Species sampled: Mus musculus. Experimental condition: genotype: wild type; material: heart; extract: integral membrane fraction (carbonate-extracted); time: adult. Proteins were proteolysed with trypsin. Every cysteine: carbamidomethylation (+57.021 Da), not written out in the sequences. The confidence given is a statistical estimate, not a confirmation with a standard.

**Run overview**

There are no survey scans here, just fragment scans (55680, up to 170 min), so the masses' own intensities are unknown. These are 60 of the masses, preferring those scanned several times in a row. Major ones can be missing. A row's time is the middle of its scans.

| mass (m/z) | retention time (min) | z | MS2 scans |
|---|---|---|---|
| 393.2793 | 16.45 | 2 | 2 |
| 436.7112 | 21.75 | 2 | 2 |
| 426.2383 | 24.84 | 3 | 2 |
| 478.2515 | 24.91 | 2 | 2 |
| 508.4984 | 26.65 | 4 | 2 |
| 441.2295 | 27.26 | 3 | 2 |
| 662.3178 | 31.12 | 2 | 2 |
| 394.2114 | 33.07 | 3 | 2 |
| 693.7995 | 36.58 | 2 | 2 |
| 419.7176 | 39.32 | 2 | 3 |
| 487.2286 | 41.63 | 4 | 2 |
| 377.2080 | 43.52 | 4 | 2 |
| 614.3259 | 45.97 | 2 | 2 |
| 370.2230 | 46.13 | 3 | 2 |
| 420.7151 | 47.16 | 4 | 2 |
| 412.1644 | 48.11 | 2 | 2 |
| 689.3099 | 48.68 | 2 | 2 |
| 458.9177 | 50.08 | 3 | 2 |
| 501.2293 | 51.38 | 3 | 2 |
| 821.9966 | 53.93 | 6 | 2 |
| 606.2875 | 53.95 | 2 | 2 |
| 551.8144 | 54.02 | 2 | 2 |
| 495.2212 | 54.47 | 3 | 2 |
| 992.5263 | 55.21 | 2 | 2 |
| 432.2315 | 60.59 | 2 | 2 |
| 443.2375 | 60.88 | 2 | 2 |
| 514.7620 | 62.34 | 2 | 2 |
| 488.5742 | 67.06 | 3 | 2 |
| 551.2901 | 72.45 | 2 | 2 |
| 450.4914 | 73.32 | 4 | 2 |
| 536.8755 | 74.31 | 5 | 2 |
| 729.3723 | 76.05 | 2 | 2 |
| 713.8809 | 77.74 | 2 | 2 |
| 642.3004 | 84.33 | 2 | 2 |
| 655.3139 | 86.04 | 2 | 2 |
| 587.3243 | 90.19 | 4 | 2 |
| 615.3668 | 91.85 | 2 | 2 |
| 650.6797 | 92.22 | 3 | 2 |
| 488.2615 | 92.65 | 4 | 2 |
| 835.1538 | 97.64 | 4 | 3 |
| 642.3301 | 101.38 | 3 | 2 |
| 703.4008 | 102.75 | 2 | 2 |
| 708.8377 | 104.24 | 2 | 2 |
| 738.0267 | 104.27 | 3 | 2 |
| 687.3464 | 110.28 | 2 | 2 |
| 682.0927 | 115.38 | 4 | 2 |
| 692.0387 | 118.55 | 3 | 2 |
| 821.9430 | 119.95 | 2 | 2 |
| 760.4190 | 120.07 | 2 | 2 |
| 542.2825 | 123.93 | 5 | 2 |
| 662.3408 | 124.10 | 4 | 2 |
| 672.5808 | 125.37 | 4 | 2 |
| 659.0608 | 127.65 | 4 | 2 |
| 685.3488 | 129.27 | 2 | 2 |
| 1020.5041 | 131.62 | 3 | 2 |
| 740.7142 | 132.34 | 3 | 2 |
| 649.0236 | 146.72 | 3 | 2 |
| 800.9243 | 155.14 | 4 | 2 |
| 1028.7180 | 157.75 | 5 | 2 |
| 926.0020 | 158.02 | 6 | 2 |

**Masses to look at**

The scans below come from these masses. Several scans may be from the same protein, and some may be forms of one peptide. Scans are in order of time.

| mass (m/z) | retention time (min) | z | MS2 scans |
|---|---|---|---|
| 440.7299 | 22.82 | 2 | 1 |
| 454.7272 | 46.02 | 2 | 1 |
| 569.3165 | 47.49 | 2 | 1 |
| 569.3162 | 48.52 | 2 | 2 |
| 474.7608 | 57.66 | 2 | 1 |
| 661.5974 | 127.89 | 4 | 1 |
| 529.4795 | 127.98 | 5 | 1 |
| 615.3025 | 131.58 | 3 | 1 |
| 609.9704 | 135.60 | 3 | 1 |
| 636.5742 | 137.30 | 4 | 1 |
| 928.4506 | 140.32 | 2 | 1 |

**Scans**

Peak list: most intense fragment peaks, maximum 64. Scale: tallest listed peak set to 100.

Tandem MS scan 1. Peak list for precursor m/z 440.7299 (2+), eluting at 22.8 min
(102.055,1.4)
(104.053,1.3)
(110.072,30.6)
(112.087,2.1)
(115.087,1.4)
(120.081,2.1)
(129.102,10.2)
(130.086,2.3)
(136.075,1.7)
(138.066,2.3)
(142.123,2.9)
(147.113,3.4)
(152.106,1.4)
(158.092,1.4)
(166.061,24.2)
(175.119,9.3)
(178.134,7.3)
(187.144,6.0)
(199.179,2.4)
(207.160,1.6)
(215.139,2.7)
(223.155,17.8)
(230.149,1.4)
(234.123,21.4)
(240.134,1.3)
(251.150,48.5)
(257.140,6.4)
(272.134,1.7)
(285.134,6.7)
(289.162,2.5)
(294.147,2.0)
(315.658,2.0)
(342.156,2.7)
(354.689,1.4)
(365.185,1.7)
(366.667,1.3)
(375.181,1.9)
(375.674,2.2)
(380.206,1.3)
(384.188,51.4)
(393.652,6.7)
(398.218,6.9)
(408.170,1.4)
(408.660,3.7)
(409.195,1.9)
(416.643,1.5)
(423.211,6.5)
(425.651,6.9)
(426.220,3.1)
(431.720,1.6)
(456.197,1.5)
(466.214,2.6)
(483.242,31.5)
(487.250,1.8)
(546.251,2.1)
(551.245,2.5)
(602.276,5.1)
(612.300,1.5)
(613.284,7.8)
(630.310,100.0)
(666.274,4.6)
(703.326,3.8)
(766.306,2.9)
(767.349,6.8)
Peak assignments:
  110.072 imm(H)
  112.087 imm(R-NH3)
  120.081 imm(F)
  158.092 y1-NH3
  175.119 y1
  223.155 a2
  251.150 b2
  257.140 int HF-CO
  272.134 y2-NH3
  285.134 int HF
  289.162 y2
  315.658 y5(2+)
  342.156 int HFG
  375.674 y6-NH3(2+)
  380.206 b3-H2O
  384.188 y6(2+)
  398.218 b3
  409.195 y3-NH3
  426.220 y3
  431.720 prec-H2O(2+)
  456.197 int FGHN
  466.214 y4-NH3
  483.242 y4
  613.284 y5-NH3
  630.310 y5
Assignment: LHFGHNR
P(correct): 99%

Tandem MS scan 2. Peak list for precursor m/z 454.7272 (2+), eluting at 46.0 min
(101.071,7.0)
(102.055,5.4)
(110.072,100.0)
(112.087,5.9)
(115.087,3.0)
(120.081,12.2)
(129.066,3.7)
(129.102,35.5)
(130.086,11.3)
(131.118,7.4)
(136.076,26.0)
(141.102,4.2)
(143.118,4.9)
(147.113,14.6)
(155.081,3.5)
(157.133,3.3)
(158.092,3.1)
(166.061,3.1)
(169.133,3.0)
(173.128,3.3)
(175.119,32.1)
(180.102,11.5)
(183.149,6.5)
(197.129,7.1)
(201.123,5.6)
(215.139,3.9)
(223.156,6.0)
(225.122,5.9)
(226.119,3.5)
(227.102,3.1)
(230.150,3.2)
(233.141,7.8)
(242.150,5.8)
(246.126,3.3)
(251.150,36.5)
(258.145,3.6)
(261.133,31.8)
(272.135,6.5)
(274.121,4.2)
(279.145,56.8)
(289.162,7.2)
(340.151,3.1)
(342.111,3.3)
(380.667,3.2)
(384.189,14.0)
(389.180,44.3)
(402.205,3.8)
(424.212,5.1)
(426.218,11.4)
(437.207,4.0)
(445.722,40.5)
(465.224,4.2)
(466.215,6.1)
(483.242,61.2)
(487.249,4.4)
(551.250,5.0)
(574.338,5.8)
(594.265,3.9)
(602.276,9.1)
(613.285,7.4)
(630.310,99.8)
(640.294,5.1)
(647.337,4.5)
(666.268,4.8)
Relative to scan 1, the neutral mass is about 27.99 Da heavier. Shared peaks include that scan's y1, y2, y5 and y6(2+). Moved by the same mass: that scan's b2 to 279.145, b3 to 426.218.
Peak assignments:
  110.072 imm(H)
  112.087 imm(R-NH3)
  120.081 imm(F)
  158.092 y1-NH3
  175.119 y1
  251.150 a2
  261.133 b2-H2O
  272.135 y2-NH3
  279.145 b2
  289.162 y2
  384.189 y6(2+)
  426.218 b3
  445.722 prec-H2O(2+)
  465.224 b4-H2O
  466.215 y4-NH3
  613.285 y5-NH3
  630.310 y5
Assignment: [Formyl]-LHFGHNR
P(correct): 90%

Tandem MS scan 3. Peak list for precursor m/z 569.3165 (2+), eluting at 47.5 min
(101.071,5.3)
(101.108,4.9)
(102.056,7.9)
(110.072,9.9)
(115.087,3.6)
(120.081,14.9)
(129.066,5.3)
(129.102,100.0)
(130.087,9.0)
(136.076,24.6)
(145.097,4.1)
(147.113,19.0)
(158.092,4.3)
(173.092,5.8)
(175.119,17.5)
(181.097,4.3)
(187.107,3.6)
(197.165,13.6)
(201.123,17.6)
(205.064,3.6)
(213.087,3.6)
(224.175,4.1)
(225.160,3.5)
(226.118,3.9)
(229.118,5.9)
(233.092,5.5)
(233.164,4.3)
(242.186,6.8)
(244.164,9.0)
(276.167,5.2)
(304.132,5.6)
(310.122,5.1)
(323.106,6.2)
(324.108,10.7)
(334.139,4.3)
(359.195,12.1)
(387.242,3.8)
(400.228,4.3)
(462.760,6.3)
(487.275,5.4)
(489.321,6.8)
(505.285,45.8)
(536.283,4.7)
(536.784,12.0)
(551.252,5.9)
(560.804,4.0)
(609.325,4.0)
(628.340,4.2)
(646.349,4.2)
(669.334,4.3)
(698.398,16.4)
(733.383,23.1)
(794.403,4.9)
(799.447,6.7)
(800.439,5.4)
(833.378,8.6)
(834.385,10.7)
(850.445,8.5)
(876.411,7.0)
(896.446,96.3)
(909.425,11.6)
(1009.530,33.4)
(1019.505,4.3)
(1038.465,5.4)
Peak assignments:
  101.108 a1
  136.076 imm(Y)
  158.092 y1-NH3
  175.119 y1
  224.175 b2-H2O
  225.160 b2-NH3
  242.186 b2
  276.167 y2
  359.195 b6-NH3(2+)
  387.242 b3-H2O
  560.804 prec-NH3(2+)
  628.340 y6-H2O
  646.349 y6
  733.383 y7
  896.446 y8
  1009.530 y9
Assignment: KIYST[Formyl]LAGTR
P(correct): 75%
Other candidates: KIYSTLAGT[Formyl]R - 5%

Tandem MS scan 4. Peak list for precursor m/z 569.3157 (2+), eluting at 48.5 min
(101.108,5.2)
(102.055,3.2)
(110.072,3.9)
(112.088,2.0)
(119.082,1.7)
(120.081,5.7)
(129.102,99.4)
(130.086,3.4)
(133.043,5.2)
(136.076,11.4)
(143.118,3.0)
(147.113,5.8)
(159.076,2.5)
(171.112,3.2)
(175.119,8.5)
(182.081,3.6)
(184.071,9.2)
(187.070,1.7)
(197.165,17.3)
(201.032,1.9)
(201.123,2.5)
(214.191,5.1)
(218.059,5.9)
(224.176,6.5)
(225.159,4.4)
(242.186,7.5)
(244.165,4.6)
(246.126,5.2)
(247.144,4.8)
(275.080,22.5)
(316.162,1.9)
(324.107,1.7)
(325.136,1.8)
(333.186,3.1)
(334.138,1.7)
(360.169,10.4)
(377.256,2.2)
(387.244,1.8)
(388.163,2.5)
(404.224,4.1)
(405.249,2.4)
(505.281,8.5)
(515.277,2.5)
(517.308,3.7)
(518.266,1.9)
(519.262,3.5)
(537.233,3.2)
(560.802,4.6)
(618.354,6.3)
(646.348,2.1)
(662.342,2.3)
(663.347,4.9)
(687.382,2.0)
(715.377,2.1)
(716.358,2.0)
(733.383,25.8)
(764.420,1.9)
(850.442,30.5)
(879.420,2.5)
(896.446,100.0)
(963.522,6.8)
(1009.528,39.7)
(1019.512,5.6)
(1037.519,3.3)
Peak assignments:
  101.108 a1
  112.088 imm(R-NH3)
  136.076 imm(Y)
  159.076 int GT
  175.119 y1
  214.191 a2
  224.176 b2-H2O
  225.159 b2-NH3
  242.186 b2
  316.162 y3-NH3
  333.186 y3
  377.256 a3
  404.224 y4
  405.249 b3
  517.308 y5
  560.802 prec-NH3(2+)
  618.354 y6
  715.377 y7-H2O
  716.358 y7-NH3
  733.383 y7
  879.420 y8-NH3
  896.446 y8
  963.522 b9
  1009.528 y9
Assignment: KIYS[Formyl]TLAGTR
P(correct): 75%
Other candidates: KIYST[Formyl]LAGTR - 15%

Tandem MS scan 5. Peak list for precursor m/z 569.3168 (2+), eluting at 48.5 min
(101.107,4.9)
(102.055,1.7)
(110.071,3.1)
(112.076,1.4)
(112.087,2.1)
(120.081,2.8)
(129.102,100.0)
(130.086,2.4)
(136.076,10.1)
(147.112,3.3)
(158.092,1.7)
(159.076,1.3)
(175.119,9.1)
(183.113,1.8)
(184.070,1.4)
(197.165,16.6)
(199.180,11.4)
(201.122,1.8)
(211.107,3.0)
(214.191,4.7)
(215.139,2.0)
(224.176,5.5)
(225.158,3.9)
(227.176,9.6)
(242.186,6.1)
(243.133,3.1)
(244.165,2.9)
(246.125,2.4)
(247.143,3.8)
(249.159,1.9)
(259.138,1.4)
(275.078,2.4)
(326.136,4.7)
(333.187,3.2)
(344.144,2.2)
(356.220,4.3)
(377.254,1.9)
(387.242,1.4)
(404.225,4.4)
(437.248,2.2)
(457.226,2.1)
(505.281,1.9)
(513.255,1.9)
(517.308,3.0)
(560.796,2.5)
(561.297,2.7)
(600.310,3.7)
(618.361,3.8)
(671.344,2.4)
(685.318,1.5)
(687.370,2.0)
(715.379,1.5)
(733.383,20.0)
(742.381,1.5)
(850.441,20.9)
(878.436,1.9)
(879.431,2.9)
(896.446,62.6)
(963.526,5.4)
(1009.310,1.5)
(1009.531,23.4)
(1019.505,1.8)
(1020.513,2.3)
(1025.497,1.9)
Peak assignments:
  101.107 a1
  112.087 imm(R-NH3)
  136.076 imm(Y)
  158.092 y1-NH3
  159.076 int GT
  175.119 y1
  214.191 a2
  215.139 int TL
  224.176 b2-H2O
  225.158 b2-NH3
  242.186 b2
  259.138 y2-NH3
  333.187 y3
  377.254 a3
  387.242 b3-H2O
  404.225 y4
  517.308 y5
  560.796 prec-NH3(2+)
  561.297 prec-NH3(2+) isotope
  618.361 y6
  715.379 y7-H2O
  733.383 y7
  878.436 y8-H2O
  896.446 y8
  1009.531 y9
Assignment: KIYS[Formyl]TLAGTR
P(correct): 85%

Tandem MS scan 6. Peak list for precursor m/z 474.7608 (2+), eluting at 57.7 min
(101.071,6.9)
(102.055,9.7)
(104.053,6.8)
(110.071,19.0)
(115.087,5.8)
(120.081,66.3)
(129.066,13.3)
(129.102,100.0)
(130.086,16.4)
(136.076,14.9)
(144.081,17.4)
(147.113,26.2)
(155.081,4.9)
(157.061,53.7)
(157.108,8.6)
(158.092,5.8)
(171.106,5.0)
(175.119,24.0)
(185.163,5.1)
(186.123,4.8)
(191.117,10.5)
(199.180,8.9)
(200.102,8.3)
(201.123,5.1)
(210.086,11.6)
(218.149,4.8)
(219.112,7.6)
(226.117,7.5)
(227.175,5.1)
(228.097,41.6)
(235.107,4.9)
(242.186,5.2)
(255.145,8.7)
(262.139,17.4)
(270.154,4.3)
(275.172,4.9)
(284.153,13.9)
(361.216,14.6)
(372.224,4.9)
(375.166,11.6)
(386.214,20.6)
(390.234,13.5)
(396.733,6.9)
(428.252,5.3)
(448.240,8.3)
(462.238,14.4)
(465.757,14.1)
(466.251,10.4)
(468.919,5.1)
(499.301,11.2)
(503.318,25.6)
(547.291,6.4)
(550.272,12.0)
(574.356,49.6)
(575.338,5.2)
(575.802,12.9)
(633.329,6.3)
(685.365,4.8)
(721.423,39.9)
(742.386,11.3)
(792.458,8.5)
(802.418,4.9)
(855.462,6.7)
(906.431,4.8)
Peak assignments:
  101.071 imm(Q)
  120.081 imm(F)
  129.066 a1
  129.102 y1-H2O
  130.086 y1-NH3
  147.113 y1
  157.061 b1
  191.117 int AF-CO
  200.102 a2
  210.086 b2-H2O
  219.112 int AF
  228.097 b2
  242.186 int LK
  262.139 y2
  361.216 y6(2+)
  372.224 y3-H2O
  375.166 b3
  390.234 y3
  396.733 y7(2+)
  428.252 int ALKD
  465.757 prec-H2O(2+)
  466.251 prec-NH3(2+)
  503.318 y4
  574.356 y5
  721.423 y6
  792.458 y7
Assignment: [Formyl]-QAFALKDK
P(correct): 90%

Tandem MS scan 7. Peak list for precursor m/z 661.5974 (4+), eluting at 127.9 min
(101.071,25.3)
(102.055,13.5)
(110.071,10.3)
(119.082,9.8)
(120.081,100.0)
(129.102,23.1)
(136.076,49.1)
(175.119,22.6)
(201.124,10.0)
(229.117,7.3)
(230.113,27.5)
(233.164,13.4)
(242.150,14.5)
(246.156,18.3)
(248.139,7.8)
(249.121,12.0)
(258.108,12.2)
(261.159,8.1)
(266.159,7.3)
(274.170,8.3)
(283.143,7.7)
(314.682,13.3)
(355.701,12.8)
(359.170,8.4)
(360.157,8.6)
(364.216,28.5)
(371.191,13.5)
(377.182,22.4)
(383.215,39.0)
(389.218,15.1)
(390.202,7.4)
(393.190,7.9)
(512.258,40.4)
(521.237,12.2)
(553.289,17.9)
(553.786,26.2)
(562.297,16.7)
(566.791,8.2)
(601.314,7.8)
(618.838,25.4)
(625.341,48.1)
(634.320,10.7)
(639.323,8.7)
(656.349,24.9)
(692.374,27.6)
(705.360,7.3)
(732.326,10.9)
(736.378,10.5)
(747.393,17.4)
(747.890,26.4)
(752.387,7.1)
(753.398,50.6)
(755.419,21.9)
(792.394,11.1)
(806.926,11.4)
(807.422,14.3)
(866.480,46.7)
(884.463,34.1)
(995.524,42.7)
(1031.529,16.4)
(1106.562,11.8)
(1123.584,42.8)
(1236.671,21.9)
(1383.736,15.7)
Peak assignments:
  101.071 imm(Q)
  102.055 imm(E)
  110.071 imm(H)
  120.081 imm(F)
  136.076 imm(Y)
  175.119 y1
  201.124 int VE-CO
  229.117 int VE
  230.113 int TQ
  233.164 int FL-CO
  242.150 int LQ
  246.156 y2
  249.121 int FT
  258.108 int QE
  261.159 int FL
  266.159 b2
  371.191 int LQE
  377.182 int NYV
  383.215 y3
  389.218 int QFL
  512.258 y4
  553.289 y9-H2O(2+)
  553.786 y9-NH3(2+)
  562.297 y9(2+)
  566.791 b9(2+)
  618.838 y10(2+)
  625.341 y5
  639.323 b5-NH3
  656.349 b5
  692.374 y11(2+)
  736.378 y6-NH3
  747.393 y12-H2O(2+)
  747.890 y12-NH3(2+)
  752.387 b12-NH3(2+)
  753.398 y6
  755.419 b6
  806.926 y13(2+)
  807.422 y13(2+) isotope
  866.480 y7
  884.463 b7
  995.524 y8
  1031.529 b8
  1106.562 y9-NH3
  1123.584 y9
  1236.671 y10
  1383.736 y11
Assignment: KHLNYVEFTQFLQELQLEHAR
P(correct): 99%

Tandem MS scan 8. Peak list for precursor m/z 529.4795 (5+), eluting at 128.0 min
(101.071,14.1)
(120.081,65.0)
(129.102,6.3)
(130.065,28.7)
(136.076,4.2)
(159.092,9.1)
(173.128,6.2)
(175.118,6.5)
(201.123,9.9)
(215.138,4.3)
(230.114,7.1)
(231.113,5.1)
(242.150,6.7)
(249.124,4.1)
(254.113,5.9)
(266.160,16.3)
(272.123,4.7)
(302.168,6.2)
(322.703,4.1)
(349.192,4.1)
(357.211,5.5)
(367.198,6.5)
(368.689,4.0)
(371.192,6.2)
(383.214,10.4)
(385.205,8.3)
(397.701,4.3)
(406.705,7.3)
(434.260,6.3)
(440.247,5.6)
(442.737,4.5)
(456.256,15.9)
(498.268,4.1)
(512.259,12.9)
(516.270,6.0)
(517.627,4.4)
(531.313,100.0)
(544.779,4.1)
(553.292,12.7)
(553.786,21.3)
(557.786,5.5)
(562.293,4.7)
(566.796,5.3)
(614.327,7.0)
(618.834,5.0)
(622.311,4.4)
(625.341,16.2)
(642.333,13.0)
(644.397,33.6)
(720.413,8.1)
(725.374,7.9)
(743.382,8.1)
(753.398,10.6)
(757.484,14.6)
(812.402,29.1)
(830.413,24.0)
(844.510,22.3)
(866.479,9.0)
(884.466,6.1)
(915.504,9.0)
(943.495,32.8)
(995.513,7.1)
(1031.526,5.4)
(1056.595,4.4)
Same neutral mass as scan 7, in a different charge state and at about the same time. Shared peaks include scan 7's y3, y4, y5, y6, y7, y8, y9(2+) and y10(2+).
Peak assignments:
  101.071 imm(Q)
  120.081 imm(F)
  136.076 imm(Y)
  175.118 y1
  266.160 b2
  368.689 y6-NH3(2+)
  371.192 int LQE
  383.214 y3
  442.737 b7(2+)
  498.268 y8(2+)
  512.259 y4
  516.270 b8(2+)
  553.292 y9-H2O(2+)
  553.786 y9-NH3(2+)
  557.786 b9-H2O(2+)
  562.293 y9(2+)
  566.796 b9(2+)
  618.834 y10(2+)
  622.311 b10-NH3(2+)
  625.341 y5
  753.398 y6
  866.479 y7
  884.466 b7
  995.513 y8
  1031.526 b8
Assignment: KHLNYVEFTQFLQELQLEHAR
P(correct): 99%

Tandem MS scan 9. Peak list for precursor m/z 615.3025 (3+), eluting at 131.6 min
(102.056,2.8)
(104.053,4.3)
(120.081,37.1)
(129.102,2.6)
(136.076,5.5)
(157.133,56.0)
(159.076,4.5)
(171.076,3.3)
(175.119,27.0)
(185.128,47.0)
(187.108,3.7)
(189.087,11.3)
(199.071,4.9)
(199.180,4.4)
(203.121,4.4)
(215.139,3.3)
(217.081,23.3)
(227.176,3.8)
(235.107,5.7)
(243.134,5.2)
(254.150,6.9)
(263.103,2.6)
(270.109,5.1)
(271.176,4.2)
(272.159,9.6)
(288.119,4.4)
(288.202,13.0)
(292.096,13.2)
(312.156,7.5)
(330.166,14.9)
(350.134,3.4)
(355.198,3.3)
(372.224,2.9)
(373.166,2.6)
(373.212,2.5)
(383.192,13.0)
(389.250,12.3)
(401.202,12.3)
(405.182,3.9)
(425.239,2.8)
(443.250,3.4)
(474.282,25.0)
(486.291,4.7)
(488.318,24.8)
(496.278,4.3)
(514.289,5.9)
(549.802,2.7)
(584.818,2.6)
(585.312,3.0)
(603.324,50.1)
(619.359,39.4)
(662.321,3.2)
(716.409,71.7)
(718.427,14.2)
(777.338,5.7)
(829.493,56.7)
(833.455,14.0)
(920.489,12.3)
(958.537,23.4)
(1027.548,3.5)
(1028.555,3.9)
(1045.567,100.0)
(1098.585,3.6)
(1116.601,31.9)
Peak assignments:
  104.053 imm(M)
  120.081 imm(F)
  175.119 y1
  271.176 y2-NH3
  288.202 y2
  292.096 b3
  350.134 int DFS
  372.224 y3-NH3
  389.250 y3
  405.182 b4
  488.318 y4
  619.359 y5
  662.321 b7
  718.427 y6
  777.338 b8
  833.455 y7
  920.489 y8
Assignment: SGM[Oxidation]ISGLDFSDVMVTIR
P(correct): 99%
Likely co-fragmented peptide: LASELLEWIR, 2+, precursor 615.35. Ions: b2 185.128, b3 272.159, b4 401.202, y3 474.282, b5 514.289, y4 603.324, y5 716.409, y6 829.493, y7 958.537, y8 1045.567, y9 1116.601

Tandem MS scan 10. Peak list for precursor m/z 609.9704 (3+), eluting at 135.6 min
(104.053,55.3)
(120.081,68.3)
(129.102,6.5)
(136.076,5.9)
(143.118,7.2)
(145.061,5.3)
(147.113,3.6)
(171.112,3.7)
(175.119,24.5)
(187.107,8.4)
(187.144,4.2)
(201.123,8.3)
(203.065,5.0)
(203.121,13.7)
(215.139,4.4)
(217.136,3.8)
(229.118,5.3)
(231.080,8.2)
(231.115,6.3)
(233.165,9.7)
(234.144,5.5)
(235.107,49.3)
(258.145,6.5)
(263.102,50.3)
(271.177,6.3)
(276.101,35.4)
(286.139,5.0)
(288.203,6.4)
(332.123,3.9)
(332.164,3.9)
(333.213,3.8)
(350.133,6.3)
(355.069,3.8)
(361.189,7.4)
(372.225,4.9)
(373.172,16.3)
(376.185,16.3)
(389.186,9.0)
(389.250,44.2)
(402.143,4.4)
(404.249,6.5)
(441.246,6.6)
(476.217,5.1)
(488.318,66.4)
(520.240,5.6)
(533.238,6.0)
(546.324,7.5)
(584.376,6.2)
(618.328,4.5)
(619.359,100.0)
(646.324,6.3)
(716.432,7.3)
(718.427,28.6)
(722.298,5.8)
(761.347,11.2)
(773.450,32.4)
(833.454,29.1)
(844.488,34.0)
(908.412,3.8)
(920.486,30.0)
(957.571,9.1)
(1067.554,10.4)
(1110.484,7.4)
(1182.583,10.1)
Relative to scan 9, this peptide measures about 16.00 Da lighter. Recurring here: that scan's y1, y2, y3, y4, y5, y6, y7 and y8. Moved by the same mass: scan 9's b3 to 276.101, b4 to 389.186, b7 to 646.324, b8 to 761.347.
Peak assignments:
  104.053 imm(M)
  120.081 imm(F)
  143.118 int GL-CO
  145.061 b2
  171.112 int GL
  175.119 y1
  187.144 int TI-CO
  201.123 int IS
  203.065 int SD
  203.121 int VM-CO
  215.139 int TI
  229.118 int LD
  231.115 int VM
  235.107 int FS
  258.145 int ISG
  271.177 y2-NH3
  276.101 b3
  286.139 int GLD
  288.203 y2
  332.123 int DFS-H2O
  332.164 int MIS
  350.133 int DFS
  361.189 a4
  372.225 y3-NH3
  373.172 int SGLD
  389.186 b4
  389.250 y3
  476.217 b5
  488.318 y4
  533.238 b6
  618.328 a7
  619.359 y5
  646.324 b7
  718.427 y6
  761.347 b8
  833.454 y7
  908.412 b9
  920.486 y8
  1067.554 y9
  1110.484 b11
  1182.583 y10
Assignment: SGMISGLDFSDVMVTIR
P(correct): 99%
Likely co-fragmented peptide: DFLAGGIAAAVSK, 2+, precursor 610.34. Ions: y1 147.113, y2 234.144, b2 263.102, y3 333.213, b3 376.185, y4 404.249, y6 546.324, y8 716.432, y9 773.450, y10 844.488, y11 957.571

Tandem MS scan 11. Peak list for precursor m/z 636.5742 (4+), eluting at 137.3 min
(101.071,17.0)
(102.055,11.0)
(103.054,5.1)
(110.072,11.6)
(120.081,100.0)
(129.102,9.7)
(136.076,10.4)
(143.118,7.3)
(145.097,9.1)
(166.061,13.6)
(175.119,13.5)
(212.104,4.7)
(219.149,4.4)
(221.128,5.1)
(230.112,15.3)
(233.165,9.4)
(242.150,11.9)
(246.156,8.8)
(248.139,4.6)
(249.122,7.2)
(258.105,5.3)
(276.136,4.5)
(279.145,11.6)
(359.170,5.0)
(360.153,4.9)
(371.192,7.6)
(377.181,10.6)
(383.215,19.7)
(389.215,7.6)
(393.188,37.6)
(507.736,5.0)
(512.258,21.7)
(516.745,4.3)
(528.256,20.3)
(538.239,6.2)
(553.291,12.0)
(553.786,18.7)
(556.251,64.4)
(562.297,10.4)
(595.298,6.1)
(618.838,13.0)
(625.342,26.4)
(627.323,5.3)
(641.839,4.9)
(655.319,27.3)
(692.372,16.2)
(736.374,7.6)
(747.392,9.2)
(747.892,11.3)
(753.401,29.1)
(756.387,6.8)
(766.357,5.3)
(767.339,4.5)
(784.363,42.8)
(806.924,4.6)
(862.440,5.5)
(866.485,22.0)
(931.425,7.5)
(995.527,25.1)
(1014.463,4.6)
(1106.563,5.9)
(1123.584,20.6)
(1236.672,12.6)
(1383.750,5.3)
Compared with scan 7, the neutral mass is about 100.09 Da lighter. The peaks in common include scan 7's y8, y9, y9(2+), y10, y10(2+), y11, y11(2+) and y13(2+). Moved by the same mass: that scan's b2 to 166.061 (b1 here), b5 to 556.251 (b4 here), b6 to 655.319 (b5 here), b7 to 784.363 (b6 here), b8 to 931.425 (b7 here).
Peak assignments:
  101.071 imm(Q)
  102.055 imm(E)
  110.072 imm(H)
  120.081 imm(F)
  136.076 imm(Y)
  166.061 b1
  175.119 y1
  212.104 int TQ-H2O
  221.128 int FT-CO
  230.112 int TQ
  242.150 int LQ
  246.156 y2
  248.139 int QF-CO
  249.122 int FT
  276.136 int QF
  279.145 b2
  371.192 int LQE
  377.181 int NYV
  383.215 y3
  389.215 int QFL
  393.188 b3
  507.736 b8-H2O(2+)
  512.258 y4
  516.745 b8(2+)
  528.256 a4
  538.239 b4-H2O
  553.291 y9-H2O(2+)
  553.786 y9-NH3(2+)
  556.251 b4
  562.297 y9(2+)
  618.838 y10(2+)
  625.342 y5
  627.323 a5
  655.319 b5
  692.372 y11(2+)
  736.374 y6-NH3
  747.392 y12-H2O(2+)
  747.892 y12-NH3(2+)
  753.401 y6
  766.357 b6-H2O
  767.339 b6-NH3
  784.363 b6
  806.924 y13(2+)
  866.485 y7
  931.425 b7
  995.527 y8
  1014.463 b8-H2O
  1106.563 y9-NH3
  1123.584 y9
  1236.672 y10
  1383.750 y11
Assignment: [Formyl]-HLNYVEFTQFLQELQLEHAR
P(correct): 90%

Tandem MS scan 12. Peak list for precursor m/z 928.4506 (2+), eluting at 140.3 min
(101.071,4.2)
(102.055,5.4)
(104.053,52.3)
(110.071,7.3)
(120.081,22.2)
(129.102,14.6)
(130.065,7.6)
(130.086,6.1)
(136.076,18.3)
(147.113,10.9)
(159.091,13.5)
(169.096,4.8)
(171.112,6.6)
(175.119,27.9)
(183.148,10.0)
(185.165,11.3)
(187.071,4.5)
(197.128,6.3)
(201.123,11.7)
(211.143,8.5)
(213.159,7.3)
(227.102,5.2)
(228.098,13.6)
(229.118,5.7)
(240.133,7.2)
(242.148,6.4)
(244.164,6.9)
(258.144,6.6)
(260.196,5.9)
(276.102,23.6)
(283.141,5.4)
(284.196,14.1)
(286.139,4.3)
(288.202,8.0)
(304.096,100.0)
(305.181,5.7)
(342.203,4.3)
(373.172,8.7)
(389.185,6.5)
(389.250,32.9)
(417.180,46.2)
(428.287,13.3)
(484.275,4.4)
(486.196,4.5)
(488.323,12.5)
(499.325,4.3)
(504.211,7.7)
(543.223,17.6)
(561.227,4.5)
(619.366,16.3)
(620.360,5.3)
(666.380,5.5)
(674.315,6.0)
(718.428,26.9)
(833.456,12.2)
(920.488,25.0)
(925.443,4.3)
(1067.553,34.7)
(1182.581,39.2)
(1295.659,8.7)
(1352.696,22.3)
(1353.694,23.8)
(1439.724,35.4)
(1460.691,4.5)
Against scan 10, the neutral mass is about 28.00 Da heavier. Recurring here: scan 10's y3, y4, y5, y6, y7, y8, y9 and y10. Shifted by that mass: scan 10's b3 to 304.096, b4 to 417.180, b5 to 504.211, b6 to 561.227, b7 to 674.315.
Peak assignments:
  104.053 imm(M)
  120.081 imm(F)
  171.112 int GL
  175.119 y1
  201.123 int IS
  229.118 int LD
  240.133 int ISG-H2O
  258.144 int ISG
  276.102 a3
  286.139 int GLD
  288.202 y2
  304.096 b3
  373.172 int SGLD
  389.185 a4
  389.250 y3
  417.180 b4
  486.196 b5-H2O
  488.323 y4
  504.211 b5
  543.223 b6-H2O
  561.227 b6
  619.366 y5
  674.315 b7
  718.428 y6
  833.456 y7
  920.488 y8
  1067.553 y9
  1182.581 y10
  1295.659 y11
  1352.696 y12
  1353.694 y12 isotope
  1439.724 y13
Assignment: [Formyl]-SGMISGLDFSDVMVTIR
P(correct): 75%
Other candidates: S[Formyl]GMISGLDFSDVMVTIR - 15%

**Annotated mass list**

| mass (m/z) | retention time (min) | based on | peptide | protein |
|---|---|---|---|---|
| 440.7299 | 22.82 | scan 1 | LHFGHNR | Slc25a12 |
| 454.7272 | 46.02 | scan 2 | [Formyl]-LHFGHNR | Slc25a12 |
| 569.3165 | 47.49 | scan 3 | KIYST[Formyl]LAGTR (uncertain) | Slc25a12, if the peptide is right |
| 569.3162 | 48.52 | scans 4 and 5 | KIYS[Formyl]TLAGTR | Slc25a12 |
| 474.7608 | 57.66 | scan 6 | [Formyl]-QAFALKDK | Slc25a12 |
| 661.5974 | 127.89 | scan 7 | KHLNYVEFTQFLQELQLEHAR | Slc25a12 |
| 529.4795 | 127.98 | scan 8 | KHLNYVEFTQFLQELQLEHAR | Slc25a12 |
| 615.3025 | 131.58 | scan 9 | SGM[Oxidation]ISGLDFSDVMVTIR | Slc25a12 |
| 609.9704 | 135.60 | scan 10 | SGMISGLDFSDVMVTIR | Slc25a12 |
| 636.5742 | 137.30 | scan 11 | [Formyl]-HLNYVEFTQFLQELQLEHAR | Slc25a12 |
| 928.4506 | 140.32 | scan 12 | [Formyl]-SGMISGLDFSDVMVTIR (site uncertain) | Slc25a12 |

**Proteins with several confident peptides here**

- Scans 1, 2, 4, 5, 6, 7, 8, 9, 10, 11 and 12: 6 peptides of Electrogenic aspartate/glutamate antiporter SLC25A12, mitochondrial (Slc25a12, Q8BH59). These scans cover residues 135-141, 143-171, 174-190 and 234-243 of its 677 residues. Scan 3 may belong here too.